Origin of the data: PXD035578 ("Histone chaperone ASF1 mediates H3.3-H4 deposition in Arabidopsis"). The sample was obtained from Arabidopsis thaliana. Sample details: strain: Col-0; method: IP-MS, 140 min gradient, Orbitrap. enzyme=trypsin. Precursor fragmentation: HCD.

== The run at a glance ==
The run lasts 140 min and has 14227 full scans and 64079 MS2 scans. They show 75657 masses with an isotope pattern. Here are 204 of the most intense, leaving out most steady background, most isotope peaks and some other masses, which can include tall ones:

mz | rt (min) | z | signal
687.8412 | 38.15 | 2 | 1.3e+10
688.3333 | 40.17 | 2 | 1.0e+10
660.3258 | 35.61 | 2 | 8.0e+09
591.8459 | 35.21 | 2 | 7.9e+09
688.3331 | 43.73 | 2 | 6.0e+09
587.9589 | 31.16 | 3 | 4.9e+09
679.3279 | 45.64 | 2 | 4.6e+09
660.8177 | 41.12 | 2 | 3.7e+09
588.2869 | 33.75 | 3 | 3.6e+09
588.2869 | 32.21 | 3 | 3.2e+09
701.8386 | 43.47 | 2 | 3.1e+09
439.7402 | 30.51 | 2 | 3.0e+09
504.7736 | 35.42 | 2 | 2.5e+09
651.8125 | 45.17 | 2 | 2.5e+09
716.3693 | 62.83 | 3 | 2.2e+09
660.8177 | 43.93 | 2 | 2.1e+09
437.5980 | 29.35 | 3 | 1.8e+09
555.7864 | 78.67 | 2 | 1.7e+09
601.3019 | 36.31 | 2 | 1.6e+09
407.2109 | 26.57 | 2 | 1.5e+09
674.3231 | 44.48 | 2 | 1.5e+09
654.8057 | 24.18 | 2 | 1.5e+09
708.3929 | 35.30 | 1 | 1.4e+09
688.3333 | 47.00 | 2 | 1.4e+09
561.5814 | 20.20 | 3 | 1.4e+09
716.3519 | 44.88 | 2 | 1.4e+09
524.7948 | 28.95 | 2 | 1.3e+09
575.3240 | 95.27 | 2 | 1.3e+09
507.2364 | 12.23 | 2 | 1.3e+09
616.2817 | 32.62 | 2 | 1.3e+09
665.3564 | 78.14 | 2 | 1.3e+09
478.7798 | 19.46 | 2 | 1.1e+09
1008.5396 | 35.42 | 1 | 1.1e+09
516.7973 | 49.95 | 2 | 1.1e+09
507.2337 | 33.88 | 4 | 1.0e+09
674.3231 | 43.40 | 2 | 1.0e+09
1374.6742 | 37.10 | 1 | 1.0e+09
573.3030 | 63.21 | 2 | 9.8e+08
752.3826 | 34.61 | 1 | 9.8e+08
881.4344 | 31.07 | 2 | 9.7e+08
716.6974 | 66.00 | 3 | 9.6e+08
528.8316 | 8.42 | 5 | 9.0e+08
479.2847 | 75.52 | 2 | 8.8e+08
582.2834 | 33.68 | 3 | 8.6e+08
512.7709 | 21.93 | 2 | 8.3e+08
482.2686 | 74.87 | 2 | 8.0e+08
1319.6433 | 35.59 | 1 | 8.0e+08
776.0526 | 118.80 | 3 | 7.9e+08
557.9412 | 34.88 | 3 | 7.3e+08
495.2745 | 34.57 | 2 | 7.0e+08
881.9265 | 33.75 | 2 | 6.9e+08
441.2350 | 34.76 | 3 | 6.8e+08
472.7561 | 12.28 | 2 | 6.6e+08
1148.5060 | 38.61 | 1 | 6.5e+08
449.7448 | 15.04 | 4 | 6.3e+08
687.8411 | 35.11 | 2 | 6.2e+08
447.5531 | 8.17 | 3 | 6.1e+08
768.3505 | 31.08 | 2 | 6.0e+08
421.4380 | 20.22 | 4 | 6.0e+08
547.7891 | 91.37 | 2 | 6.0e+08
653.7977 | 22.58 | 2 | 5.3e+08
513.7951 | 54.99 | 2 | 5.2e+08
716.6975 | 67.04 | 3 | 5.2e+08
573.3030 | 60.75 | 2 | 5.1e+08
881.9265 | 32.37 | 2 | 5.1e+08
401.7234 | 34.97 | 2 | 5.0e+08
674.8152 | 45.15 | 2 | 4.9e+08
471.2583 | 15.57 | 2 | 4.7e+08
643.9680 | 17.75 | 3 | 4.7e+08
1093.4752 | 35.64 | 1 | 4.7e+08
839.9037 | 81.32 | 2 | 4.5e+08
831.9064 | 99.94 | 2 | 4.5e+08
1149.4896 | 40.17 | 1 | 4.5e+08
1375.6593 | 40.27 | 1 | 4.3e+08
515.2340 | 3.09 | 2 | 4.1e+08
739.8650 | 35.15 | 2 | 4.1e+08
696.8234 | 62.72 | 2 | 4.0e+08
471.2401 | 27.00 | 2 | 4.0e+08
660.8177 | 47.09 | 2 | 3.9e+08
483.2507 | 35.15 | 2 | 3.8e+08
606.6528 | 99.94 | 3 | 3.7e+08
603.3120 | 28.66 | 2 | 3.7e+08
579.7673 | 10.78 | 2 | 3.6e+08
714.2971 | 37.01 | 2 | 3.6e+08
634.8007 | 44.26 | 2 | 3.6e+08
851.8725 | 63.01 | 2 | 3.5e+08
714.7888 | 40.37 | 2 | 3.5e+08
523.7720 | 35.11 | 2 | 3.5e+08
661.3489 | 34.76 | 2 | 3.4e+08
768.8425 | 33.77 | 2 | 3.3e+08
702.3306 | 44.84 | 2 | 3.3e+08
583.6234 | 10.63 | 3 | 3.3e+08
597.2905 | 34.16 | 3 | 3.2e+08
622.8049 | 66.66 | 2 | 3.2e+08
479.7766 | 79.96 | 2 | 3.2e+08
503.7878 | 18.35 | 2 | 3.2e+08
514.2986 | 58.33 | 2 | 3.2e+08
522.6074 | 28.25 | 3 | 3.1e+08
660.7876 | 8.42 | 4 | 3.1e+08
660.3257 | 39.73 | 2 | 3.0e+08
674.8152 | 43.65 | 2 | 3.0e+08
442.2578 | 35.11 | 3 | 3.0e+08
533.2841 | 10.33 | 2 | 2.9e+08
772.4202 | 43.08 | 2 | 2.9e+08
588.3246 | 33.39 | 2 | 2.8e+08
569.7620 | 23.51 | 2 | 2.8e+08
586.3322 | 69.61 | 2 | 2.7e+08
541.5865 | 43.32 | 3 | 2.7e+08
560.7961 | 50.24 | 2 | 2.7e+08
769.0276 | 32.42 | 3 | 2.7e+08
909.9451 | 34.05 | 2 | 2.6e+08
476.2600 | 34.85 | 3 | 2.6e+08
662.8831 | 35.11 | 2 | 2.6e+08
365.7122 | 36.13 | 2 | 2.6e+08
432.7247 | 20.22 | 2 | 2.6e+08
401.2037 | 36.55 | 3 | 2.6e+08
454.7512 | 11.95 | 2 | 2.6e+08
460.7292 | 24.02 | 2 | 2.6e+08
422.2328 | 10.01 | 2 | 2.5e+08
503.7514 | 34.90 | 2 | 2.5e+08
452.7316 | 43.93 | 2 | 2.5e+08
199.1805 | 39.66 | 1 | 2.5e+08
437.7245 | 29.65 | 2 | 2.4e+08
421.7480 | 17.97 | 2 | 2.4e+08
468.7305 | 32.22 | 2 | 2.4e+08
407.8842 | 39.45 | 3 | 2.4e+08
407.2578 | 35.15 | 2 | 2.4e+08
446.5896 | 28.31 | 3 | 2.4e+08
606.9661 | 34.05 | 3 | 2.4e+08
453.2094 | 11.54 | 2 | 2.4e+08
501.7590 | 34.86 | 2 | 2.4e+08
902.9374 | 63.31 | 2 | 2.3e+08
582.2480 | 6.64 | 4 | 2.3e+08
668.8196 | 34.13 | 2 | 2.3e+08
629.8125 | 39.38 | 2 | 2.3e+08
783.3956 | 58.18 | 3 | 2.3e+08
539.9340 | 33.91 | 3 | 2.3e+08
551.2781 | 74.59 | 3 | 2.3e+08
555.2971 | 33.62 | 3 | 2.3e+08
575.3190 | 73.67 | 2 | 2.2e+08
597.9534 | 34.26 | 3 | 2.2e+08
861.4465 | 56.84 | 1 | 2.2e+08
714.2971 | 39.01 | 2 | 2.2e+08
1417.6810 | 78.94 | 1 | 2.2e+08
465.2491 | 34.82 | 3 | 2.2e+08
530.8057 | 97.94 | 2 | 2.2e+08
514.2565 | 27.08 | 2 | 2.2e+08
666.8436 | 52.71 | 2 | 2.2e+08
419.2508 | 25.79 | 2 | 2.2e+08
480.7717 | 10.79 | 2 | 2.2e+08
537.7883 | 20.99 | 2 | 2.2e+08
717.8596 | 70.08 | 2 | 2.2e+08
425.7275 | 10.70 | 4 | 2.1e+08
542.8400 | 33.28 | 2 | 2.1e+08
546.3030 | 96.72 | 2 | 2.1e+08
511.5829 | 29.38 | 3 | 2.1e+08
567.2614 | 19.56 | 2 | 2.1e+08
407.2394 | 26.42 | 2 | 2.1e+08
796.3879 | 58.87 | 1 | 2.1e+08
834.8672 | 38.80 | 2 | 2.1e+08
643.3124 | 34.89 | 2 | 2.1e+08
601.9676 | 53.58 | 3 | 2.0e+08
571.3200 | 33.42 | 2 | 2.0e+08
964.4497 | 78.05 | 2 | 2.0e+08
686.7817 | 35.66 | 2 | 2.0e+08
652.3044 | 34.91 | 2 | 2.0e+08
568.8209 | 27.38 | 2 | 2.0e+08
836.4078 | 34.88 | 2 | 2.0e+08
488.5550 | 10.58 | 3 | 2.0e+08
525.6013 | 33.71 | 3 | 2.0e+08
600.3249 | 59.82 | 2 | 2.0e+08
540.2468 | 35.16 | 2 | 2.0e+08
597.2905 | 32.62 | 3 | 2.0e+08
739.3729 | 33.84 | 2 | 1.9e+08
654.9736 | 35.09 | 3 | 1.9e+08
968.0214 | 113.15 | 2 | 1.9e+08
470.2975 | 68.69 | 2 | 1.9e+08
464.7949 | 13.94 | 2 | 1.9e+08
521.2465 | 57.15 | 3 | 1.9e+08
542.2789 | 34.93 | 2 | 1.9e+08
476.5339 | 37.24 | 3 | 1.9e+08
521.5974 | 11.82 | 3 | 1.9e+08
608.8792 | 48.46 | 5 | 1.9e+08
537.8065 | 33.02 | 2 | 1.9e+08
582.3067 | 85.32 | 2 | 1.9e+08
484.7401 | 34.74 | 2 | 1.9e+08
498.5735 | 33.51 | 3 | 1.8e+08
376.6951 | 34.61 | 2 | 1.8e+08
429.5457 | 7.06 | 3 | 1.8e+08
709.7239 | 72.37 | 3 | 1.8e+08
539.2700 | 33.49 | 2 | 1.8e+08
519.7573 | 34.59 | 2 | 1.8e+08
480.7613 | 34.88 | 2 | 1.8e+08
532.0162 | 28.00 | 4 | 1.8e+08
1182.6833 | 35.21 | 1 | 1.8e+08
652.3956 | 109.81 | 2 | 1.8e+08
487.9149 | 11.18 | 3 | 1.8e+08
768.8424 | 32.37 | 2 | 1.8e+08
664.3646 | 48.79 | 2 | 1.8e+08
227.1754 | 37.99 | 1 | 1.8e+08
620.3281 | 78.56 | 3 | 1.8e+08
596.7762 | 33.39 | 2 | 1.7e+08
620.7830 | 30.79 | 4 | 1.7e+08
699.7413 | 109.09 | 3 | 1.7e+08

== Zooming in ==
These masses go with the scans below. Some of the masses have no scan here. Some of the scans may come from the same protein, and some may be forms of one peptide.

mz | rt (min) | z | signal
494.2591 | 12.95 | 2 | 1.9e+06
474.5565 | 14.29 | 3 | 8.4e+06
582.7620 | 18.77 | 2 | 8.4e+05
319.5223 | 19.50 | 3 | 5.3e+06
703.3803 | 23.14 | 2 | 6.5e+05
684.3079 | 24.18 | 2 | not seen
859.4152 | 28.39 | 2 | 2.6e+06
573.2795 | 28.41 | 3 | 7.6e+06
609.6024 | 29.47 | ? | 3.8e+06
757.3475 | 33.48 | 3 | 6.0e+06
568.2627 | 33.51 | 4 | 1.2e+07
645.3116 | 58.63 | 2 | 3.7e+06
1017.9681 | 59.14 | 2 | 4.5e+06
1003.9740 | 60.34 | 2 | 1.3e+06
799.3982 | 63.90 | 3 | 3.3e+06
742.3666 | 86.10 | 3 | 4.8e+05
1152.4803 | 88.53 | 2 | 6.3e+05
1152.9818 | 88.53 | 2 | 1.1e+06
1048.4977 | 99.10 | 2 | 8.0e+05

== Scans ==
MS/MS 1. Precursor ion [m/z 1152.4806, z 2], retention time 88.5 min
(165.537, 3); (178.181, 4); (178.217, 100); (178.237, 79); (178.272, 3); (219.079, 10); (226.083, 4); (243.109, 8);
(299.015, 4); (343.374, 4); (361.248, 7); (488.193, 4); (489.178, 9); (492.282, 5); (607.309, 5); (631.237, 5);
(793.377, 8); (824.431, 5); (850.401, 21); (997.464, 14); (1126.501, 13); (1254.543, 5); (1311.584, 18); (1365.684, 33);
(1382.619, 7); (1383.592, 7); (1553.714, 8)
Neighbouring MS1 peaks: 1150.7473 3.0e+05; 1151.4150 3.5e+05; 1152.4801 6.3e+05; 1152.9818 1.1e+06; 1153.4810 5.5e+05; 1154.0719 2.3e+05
Rank 1: DMQNFDGNAGQEFGGEDMTIK, probability 99%
Peak identities: a2 (219.079), internal GNA (243.109), y3 (361.248), b4 (489.178), y4 (492.282), y5 (607.309), y7 (793.377), y8 (850.401), y9 (997.464), y10 (1126.501), y11 (1254.543), y12 (1311.584), y13 (1382.619), y15 (1553.714)

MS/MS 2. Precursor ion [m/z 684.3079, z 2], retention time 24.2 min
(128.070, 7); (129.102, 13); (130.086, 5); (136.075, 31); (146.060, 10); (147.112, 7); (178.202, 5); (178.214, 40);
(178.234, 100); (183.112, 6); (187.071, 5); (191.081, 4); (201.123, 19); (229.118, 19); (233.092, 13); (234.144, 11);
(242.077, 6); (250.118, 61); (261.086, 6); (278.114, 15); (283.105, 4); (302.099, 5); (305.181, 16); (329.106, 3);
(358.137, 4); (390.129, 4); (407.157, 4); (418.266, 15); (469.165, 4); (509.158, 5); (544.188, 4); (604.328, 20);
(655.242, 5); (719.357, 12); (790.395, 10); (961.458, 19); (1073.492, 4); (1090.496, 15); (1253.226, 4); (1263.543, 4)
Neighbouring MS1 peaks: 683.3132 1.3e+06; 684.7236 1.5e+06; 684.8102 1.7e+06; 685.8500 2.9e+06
Rank 1: NYEGNADGEIASK, probability 99%
Peak identities: y1-H2O (129.102), y1-NH3 (130.086), immonium Y (136.075), y1 (147.112), internal EG (187.071), y2 (234.144), a2 (250.118), b2-NH3 (261.086), b2 (278.114), internal DGE (302.099), y3 (305.181), internal GNAD (358.137), b3-NH3 (390.129), b3 (407.157), y4 (418.266), y6 (604.328), y7 (719.357), y8 (790.395), y10 (961.458), y11 (1090.496)

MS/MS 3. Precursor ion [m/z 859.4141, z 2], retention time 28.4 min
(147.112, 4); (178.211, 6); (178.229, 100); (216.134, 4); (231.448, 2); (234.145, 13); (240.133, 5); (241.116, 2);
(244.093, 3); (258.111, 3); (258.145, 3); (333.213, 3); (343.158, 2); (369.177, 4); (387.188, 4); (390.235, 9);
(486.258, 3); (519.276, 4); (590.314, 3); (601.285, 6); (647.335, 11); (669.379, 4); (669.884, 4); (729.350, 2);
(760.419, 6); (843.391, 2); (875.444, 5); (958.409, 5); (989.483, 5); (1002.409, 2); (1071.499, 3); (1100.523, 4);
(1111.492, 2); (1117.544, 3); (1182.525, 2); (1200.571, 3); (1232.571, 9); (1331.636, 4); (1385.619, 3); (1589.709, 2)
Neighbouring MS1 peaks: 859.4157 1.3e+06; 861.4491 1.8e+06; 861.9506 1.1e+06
Rank 1: KEEVDQNDLGAEGVSK, probability 99%
Peak identities: y1 (147.112), y2-H2O (216.134), y2 (234.145), b2-H2O (240.133), b2-NH3 (241.116), internal DQ (244.093), b2 (258.145), y3 (333.213), internal VDQ (343.158), b3-H2O (369.177), b3 (387.188), y4 (390.235), b4 (486.258), y5 (519.276), y6 (590.314), b5 (601.285), y7 (647.335), b6 (729.350), y8 (760.419), b7 (843.391), y9 (875.444), b8 (958.409), y10 (989.483), b9 (1071.499), y11-NH3 (1100.523), b10-NH3 (1111.492), y11 (1117.544), b11-NH3 (1182.525), y12 (1232.571), y13 (1331.636), b13 (1385.619), y15 (1589.709)

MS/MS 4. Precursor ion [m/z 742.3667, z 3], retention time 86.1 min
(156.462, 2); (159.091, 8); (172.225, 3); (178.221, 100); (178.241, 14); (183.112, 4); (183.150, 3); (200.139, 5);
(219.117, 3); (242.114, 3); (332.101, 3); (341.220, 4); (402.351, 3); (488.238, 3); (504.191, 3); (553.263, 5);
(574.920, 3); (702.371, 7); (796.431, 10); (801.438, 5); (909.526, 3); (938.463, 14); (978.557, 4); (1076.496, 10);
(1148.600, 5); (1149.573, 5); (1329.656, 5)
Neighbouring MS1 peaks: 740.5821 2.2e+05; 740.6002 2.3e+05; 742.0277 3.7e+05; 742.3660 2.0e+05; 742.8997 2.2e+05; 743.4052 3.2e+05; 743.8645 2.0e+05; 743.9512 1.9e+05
Rank 1: KTETIEVC(cam)DPLGNTLSTSMK with an M+1 precursor, probability 90%
Peak identities: y5 (553.263), b6 (702.371), b7 (801.438), y9 (938.463), b9 (1076.496), y11 (1148.600)

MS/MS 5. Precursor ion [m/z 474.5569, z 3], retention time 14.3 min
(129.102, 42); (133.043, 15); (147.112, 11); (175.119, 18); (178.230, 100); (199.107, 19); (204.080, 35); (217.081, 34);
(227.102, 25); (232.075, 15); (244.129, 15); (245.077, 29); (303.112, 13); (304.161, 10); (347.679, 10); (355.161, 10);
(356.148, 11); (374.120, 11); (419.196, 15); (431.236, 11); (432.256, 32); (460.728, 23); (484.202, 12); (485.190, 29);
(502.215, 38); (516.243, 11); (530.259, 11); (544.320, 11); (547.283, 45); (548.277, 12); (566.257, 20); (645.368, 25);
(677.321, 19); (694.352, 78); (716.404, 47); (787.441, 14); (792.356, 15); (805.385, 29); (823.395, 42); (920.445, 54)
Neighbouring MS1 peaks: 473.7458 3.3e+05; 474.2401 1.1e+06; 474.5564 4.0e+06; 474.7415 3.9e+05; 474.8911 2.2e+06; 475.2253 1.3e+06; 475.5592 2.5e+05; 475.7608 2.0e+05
Rank 1: KDEEPEFDREK, probability 99%
Peak identities: y1-H2O (129.102), y1 (147.112), internal DE-CO (217.081), b2-NH3 (227.102), b2 (244.129), internal DE (245.077), y5^2 (347.679), b3-H2O (355.161), b3-NH3 (356.148), internal DEE (374.120), y3 (432.256), y7^2 (460.728), b4-H2O (484.202), b4-NH3 (485.190), b4 (502.215), y8-H2O^2 (516.243), y4-NH3 (530.259), y4 (547.283), y5-NH3 (677.321), y5 (694.352), y6-H2O (805.385), y6 (823.395), y7 (920.445)
Apparently also in the isolation window: C(cam)AATLNAAR, charge 2, m/z 474.24; its peaks: y1 (175.119), b2 (232.075), b3 (303.112), y4 (431.236), y5 (544.320), y6 (645.368), y7 (716.404), y8 (787.441)

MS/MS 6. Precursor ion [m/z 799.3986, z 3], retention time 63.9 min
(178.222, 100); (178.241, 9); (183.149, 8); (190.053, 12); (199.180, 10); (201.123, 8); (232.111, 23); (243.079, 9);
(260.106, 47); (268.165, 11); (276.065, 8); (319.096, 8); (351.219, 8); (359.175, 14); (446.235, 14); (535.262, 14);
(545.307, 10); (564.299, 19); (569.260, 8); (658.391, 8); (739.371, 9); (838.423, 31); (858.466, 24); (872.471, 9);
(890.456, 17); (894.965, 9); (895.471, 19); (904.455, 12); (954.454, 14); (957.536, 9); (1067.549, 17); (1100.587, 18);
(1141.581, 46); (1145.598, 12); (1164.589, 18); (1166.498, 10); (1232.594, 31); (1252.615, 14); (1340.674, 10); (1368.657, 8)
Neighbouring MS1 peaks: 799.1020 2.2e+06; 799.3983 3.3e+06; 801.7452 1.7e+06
Rank 1: RKTETIEVC(cam)DPLGNTLSTSM(ox)K, probability 90%
Peak identities: y5 (569.260), b7 (858.466), y9-CH4SO (890.456), y9 (954.454), b8 (957.536), y10 (1067.549), y11-CH4SO (1100.587), y11 (1164.589), b10 (1232.594)

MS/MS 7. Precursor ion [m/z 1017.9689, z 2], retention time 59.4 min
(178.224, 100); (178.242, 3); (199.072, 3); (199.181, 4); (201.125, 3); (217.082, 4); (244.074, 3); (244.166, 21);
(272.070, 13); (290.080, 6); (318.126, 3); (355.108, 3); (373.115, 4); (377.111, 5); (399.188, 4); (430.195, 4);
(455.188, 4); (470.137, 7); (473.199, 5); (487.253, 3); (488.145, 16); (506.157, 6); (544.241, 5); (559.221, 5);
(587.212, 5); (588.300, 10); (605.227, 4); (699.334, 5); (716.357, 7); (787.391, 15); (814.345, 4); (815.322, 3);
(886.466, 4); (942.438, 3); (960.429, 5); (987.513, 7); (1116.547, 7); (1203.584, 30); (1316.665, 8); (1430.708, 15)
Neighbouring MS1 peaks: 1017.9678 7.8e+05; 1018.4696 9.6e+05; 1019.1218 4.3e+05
Rank 1: EC(cam)TDVNISETVAQTQDPK, probability 99%
Peak identities: internal TD-H2O (199.072), internal IS (201.125), internal TD (217.082), y2 (244.166), b2-H2O (272.070), b2 (290.080), b3-H2O (373.115), internal C(cam)TD (377.111), internal TDVN (430.195), internal QTQD (473.199), y4 (487.253), b4-H2O (488.145), b4 (506.157), b5-H2O (587.212), y5 (588.300), b5 (605.227), y6-NH3 (699.334), y6 (716.357), y7 (787.391), b7-H2O (814.345), b7-NH3 (815.322), y8 (886.466), y9 (987.513), y10 (1116.547), y11 (1203.584), y12 (1316.665), y13 (1430.708)

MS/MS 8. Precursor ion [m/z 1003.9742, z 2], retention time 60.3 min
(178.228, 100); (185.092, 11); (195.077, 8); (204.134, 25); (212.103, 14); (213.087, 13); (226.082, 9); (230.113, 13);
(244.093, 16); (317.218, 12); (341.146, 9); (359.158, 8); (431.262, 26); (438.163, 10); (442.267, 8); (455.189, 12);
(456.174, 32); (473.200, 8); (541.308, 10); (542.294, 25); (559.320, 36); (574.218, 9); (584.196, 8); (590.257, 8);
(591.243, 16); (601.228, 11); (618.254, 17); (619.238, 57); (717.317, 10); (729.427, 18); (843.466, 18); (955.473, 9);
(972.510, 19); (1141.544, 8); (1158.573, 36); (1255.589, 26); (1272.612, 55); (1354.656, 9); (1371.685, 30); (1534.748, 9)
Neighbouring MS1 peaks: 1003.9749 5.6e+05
Rank 1: QTENYVNGEENGIQNLGK, probability 99%
Peak identities: y2 (204.134), b2-H2O (212.103), b2-NH3 (213.087), internal EN-H2O (226.082), b2 (230.113), internal EN (244.093), y3 (317.218), b3-H2O (341.146), b3 (359.158), y4 (431.262), b4-H2O (455.189), b4-NH3 (456.174), b4 (473.200), y5-NH3 (542.294), y5 (559.320), b5-H2O (618.254), b5-NH3 (619.238), b6-H2O (717.317), y7 (729.427), y8 (843.466), y9 (972.510), y11-NH3 (1141.544), y11 (1158.573), y12-NH3 (1255.589), y12 (1272.612), y13-NH3 (1354.656), y13 (1371.685), y14 (1534.748)

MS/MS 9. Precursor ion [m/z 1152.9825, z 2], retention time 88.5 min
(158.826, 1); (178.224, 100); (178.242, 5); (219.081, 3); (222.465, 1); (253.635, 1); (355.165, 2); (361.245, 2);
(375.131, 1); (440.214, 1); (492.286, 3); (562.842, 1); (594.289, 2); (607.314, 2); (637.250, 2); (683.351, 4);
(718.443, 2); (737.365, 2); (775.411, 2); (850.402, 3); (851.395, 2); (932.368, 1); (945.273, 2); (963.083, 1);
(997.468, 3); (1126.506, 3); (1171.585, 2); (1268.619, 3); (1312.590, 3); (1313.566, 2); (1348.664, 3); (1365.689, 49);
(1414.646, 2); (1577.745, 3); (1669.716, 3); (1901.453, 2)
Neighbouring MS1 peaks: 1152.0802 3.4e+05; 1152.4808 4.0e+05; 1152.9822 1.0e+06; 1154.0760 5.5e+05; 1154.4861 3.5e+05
Rank 1: DMQNFDGNAGQEFGGEDMTIK with an M+1 precursor, probability 90%
Peak identities: a2 (219.081), y3 (361.245), b3 (375.131), y4 (492.286), y5 (607.314), y8 (850.402), y9 (997.468), y10 (1126.506)

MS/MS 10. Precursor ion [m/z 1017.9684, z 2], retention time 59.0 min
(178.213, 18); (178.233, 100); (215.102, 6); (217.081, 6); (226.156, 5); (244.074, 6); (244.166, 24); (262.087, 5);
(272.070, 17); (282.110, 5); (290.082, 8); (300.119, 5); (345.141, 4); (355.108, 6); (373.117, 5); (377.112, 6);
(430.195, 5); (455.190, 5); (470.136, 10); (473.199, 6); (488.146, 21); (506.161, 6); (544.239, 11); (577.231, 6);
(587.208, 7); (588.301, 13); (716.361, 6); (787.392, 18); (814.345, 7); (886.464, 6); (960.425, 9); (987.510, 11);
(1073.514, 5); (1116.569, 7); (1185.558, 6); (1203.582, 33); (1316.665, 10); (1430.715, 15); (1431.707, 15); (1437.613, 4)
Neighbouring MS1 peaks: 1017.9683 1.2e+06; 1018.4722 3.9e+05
Same precursor as scan 7 and at about the same time. The peaks in common include that scan's y6, y7, y8, y9, y10, y11, y12 and y13.
Rank 1: EC(cam)TDVNISETVAQTQDPK, probability 99%
Peak identities: internal DV (215.102), internal TD (217.081), y2-H2O (226.156), y2 (244.166), a2 (262.087), b2-H2O (272.070), b2 (290.082), internal TQD (345.141), b3-H2O (373.117), internal C(cam)TD (377.112), internal TDVN (430.195), internal QTQD (473.199), b4-H2O (488.146), b4 (506.161), b5-H2O (587.208), y5 (588.301), y6 (716.361), y7 (787.392), b7-H2O (814.345), y8 (886.464), y9 (987.510), y10 (1116.569), y11-H2O (1185.558), y11 (1203.582), y12 (1316.665), y13 (1430.715), y13+i (1431.707)

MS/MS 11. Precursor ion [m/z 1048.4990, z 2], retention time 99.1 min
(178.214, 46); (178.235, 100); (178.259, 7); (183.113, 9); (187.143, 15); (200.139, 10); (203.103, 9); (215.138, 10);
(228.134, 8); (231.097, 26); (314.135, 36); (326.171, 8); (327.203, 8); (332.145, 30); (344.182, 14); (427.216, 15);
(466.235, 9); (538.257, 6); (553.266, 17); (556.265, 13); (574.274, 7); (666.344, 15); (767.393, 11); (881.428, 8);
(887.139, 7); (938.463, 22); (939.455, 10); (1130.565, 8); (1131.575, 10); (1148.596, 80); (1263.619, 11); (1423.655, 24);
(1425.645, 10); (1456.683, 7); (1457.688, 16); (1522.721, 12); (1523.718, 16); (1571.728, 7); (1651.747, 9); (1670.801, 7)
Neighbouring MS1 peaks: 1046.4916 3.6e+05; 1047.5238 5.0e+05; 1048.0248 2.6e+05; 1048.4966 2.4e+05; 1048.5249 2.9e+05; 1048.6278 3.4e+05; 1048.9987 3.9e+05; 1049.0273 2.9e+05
Rank 1: TETIEVC(cam)DPLGNTLSTSMK, probability 99%
Peak identities: internal TI-CO (187.143), a2 (203.103), internal TI (215.138), b2 (231.097), b3-H2O (314.135), internal DPL (326.171), b3 (332.145), internal ETI (344.182), b4-H2O (427.216), y4 (466.235), y5 (553.266), b5-H2O (556.265), b5 (574.274), y6 (666.344), y7 (767.393), y8 (881.428), y9 (938.463), y11-H2O (1130.565), y11-NH3 (1131.575), y11 (1148.596), y12 (1263.619), y13 (1423.655), y14 (1522.721), y14+i (1523.718), y15 (1651.747)

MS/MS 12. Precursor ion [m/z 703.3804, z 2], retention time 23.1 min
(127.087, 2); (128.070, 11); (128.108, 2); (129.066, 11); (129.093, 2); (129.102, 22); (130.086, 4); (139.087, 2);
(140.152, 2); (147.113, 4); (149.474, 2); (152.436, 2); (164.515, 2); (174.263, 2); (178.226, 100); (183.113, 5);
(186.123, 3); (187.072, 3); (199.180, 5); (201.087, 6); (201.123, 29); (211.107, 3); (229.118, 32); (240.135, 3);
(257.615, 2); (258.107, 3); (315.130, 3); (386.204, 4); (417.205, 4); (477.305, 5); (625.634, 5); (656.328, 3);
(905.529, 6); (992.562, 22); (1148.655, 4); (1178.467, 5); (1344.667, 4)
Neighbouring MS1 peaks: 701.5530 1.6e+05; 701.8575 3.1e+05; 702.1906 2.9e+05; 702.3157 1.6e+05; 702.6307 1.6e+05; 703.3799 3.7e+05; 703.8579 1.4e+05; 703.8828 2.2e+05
Rank 1: GAEGVSTVEVTTKK, probability 99%
Peak identities: b2 (129.066), y1-H2O (129.102), y1-NH3 (130.086), y1 (147.113), b3 (258.107), b4 (315.130), y4 (477.305), y8 (905.529), y9 (992.562), y11 (1148.655)

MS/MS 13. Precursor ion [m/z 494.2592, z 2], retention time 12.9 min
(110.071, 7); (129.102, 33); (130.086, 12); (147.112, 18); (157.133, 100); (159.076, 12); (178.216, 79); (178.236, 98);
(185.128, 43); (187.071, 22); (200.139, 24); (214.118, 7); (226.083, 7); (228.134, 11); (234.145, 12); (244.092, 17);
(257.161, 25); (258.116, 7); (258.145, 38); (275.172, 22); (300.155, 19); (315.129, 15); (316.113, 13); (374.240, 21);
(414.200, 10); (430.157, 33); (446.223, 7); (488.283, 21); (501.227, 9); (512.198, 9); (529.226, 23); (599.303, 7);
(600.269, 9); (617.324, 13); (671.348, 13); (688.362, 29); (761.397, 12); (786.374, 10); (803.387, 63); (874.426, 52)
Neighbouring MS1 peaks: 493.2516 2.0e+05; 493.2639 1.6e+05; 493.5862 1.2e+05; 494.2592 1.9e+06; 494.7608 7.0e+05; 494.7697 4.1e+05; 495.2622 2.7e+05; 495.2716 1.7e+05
Rank 1: LADAENVQK, probability 99%
Peak identities: y1-H2O (129.102), y1-NH3 (130.086), y1 (147.112), a2 (157.133), internal AD-CO (159.076), b2 (185.128), internal AD (187.071), internal VQ-CO (200.139), internal NV (214.118), internal EN-H2O (226.083), internal VQ (228.134), internal EN (244.092), y2-H2O (257.161), y2-NH3 (258.145), y2 (275.172), b3 (300.155), internal AEN (315.129), internal DAE (316.113), y3 (374.240), internal AENV (414.200), internal DAEN (430.157), y4 (488.283), y5 (617.324), y6 (688.362), y7 (803.387), y8 (874.426)

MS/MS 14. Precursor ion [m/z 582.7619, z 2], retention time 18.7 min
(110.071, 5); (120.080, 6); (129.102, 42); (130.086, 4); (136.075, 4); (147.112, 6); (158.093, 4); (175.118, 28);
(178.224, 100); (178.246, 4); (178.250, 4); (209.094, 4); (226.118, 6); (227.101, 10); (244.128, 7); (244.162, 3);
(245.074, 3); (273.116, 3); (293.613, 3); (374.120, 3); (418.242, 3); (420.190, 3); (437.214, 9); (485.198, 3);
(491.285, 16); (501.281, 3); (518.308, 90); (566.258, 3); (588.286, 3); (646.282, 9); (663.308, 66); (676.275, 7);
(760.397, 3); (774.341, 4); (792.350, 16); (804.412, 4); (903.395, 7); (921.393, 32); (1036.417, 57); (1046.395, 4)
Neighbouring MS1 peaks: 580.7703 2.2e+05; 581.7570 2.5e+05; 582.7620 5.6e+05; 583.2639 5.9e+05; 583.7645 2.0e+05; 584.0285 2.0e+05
Against scan 5, the neutral mass is about 257.14 Da lighter. Shared peaks include scan 5's b2. Moved by the same mass: scan 5's y3 to 175.118 (y1 here), y5 to 437.214 (y3 here), y6 to 566.258 (y4 here), y7 to 663.308 (y5 here).
Rank 1: KDEEPEFDR, probability 99%
Peak identities: immonium F (120.080), y1-NH3 (158.093), y1 (175.118), b2-H2O (226.118), b2-NH3 (227.101), b2 (244.128), internal DE (245.074), y2-NH3 (273.116), internal DEE (374.120), y3-NH3 (420.190), y3 (437.214), y4 (566.258), y5-NH3 (646.282), y5 (663.308), y6-H2O (774.341), y6 (792.350), y7 (921.393), y8 (1036.417)

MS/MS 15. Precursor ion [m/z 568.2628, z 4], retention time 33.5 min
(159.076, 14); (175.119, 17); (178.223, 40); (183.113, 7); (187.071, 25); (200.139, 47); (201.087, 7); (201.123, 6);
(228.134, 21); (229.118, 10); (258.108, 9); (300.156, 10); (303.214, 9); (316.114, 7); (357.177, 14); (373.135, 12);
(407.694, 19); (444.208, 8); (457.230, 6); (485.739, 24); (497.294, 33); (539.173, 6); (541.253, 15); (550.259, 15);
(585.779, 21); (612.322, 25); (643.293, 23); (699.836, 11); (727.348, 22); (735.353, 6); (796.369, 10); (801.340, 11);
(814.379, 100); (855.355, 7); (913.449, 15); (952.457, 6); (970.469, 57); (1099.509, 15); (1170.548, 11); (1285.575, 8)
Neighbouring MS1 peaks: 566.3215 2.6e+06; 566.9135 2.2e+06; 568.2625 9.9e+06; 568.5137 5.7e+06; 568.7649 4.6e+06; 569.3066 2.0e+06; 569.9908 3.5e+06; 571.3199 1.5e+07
Rank 1: NIESNQDALDAEGVSDDGHKR, probability 99%
Peak identities: internal DA-CO (159.076), y1 (175.119), internal DA (187.071), a2 (200.139), internal AE (201.087), internal LD-CO (201.123), b2 (228.134), internal LD (229.118), internal AEG (258.108), internal DAL (300.156), y2 (303.214), internal DAE (316.114), b3 (357.177), internal DAEG (373.135), y7^2 (407.694), b4 (444.208), y8^2 (457.230), y9^2 (485.739), y4 (497.294), y10-H2O^2 (541.253), y10^2 (550.259), y11^2 (585.779), y5 (612.322), y12^2 (643.293), y13^2 (699.836), y6 (727.348), y14^2 (735.353), y7-H2O (796.369), b7 (801.340), y7 (814.379), b8-NH3 (855.355), y8 (913.449), y9-H2O (952.457), y9 (970.469), y10 (1099.509), y11 (1170.548), y12 (1285.575)

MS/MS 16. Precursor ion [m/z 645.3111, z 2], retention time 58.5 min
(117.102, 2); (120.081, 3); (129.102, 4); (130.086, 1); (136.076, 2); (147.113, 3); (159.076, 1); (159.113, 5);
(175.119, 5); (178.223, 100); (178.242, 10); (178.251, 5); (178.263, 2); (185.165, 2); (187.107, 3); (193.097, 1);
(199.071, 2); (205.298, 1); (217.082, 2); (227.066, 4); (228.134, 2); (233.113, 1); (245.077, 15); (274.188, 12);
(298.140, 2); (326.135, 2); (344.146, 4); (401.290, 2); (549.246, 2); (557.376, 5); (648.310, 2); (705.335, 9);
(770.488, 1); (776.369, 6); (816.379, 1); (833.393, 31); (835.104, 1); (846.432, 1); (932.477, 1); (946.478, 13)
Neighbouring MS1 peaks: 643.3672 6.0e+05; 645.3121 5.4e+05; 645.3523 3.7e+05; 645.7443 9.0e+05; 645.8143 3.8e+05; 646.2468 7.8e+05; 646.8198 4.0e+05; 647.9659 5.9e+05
Rank 1: EDVLGAGVC(cam)DVR, probability 99%
Peak identities: y1 (175.119), a2 (217.082), b2-H2O (227.066), internal AGV (228.134), b2 (245.077), y2 (274.188), b3-H2O (326.135), b3 (344.146), y4 (549.246), y5 (648.310), y6 (705.335), y7 (776.369), y8 (833.393), y9 (946.478)

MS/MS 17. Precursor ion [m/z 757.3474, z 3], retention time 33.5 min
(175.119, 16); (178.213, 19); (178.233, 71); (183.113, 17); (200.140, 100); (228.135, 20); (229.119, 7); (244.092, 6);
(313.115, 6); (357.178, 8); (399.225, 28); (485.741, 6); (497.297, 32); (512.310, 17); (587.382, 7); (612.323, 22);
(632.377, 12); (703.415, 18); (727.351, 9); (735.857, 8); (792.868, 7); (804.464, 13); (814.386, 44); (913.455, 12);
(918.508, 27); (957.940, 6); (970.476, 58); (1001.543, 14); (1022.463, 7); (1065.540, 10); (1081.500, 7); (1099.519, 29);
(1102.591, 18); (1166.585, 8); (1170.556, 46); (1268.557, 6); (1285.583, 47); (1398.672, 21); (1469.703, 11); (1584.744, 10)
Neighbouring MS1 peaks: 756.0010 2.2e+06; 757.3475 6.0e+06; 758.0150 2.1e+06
Same neutral mass as scan 15, at another charge and at about the same time. Shared peaks include scan 15's y6, y7, y8, y9, y9^2, y10, y11 and y12.
Rank 1: NIESNQDALDAEGVSDDGHKR, probability 99%
Peak identities: y1 (175.119), a2 (200.140), b2 (228.135), internal LD (229.119), internal QD (244.092), b3 (357.178), y9^2 (485.741), y4 (497.297), y5 (612.323), y6 (727.351), y15^2 (792.868), y7 (814.386), y8 (913.455), y9 (970.476), y10-H2O (1081.500), y10 (1099.519), y11 (1170.556), y12-NH3 (1268.557), y12 (1285.583), y13 (1398.672), y14 (1469.703), y15 (1584.744)

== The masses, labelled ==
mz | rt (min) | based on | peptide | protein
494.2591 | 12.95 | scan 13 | LADAENVQK | F20B18.300
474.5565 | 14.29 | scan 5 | KDEEPEFDREK | F20B18.300
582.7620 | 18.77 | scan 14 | KDEEPEFDR | F20B18.300
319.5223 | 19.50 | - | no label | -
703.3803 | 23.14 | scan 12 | GAEGVSTVEVTTKK | F20B18.300
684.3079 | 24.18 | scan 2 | NYEGNADGEIASK | F20B18.300
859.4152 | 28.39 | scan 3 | KEEVDQNDLGAEGVSK | F20B18.300
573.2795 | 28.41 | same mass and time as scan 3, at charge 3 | KEEVDQNDLGAEGVSK | F20B18.300
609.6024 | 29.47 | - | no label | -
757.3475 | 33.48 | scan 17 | NIESNQDALDAEGVSDDGHKR | F20B18.300
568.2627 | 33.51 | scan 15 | NIESNQDALDAEGVSDDGHKR | F20B18.300
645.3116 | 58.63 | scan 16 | EDVLGAGVC(cam)DVR | F20B18.300
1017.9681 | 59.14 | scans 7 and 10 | EC(cam)TDVNISETVAQTQDPK | F20B18.300
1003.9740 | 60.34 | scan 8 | QTENYVNGEENGIQNLGK | F20B18.300
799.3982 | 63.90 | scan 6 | RKTETIEVC(cam)DPLGNTLSTSM(ox)K | F20B18.300
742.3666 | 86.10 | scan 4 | KTETIEVC(cam)DPLGNTLSTSMK with an M+1 precursor | F20B18.300
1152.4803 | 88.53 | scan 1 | DMQNFDGNAGQEFGGEDMTIK | F20B18.300
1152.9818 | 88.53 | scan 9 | DMQNFDGNAGQEFGGEDMTIK with an M+1 precursor | F20B18.300
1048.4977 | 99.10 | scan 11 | TETIEVC(cam)DPLGNTLSTSMK | F20B18.300

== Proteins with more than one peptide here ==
- Scans 1, 2, 3, 4, 5, 6, 7, 8, 9, 10, 11, 12, 13, 14, 15, 16 and 17: 14 peptides of Uncharacterized protein AT4g26190 (F20B18.300, Q9SZJ0). These scans cover residues 407-424, 431-451, 476-493, 507-518, 554-574, 600-620, 656-668, 707-720, 746-761, 794-804 and 1029-1037 of its 1067 residues.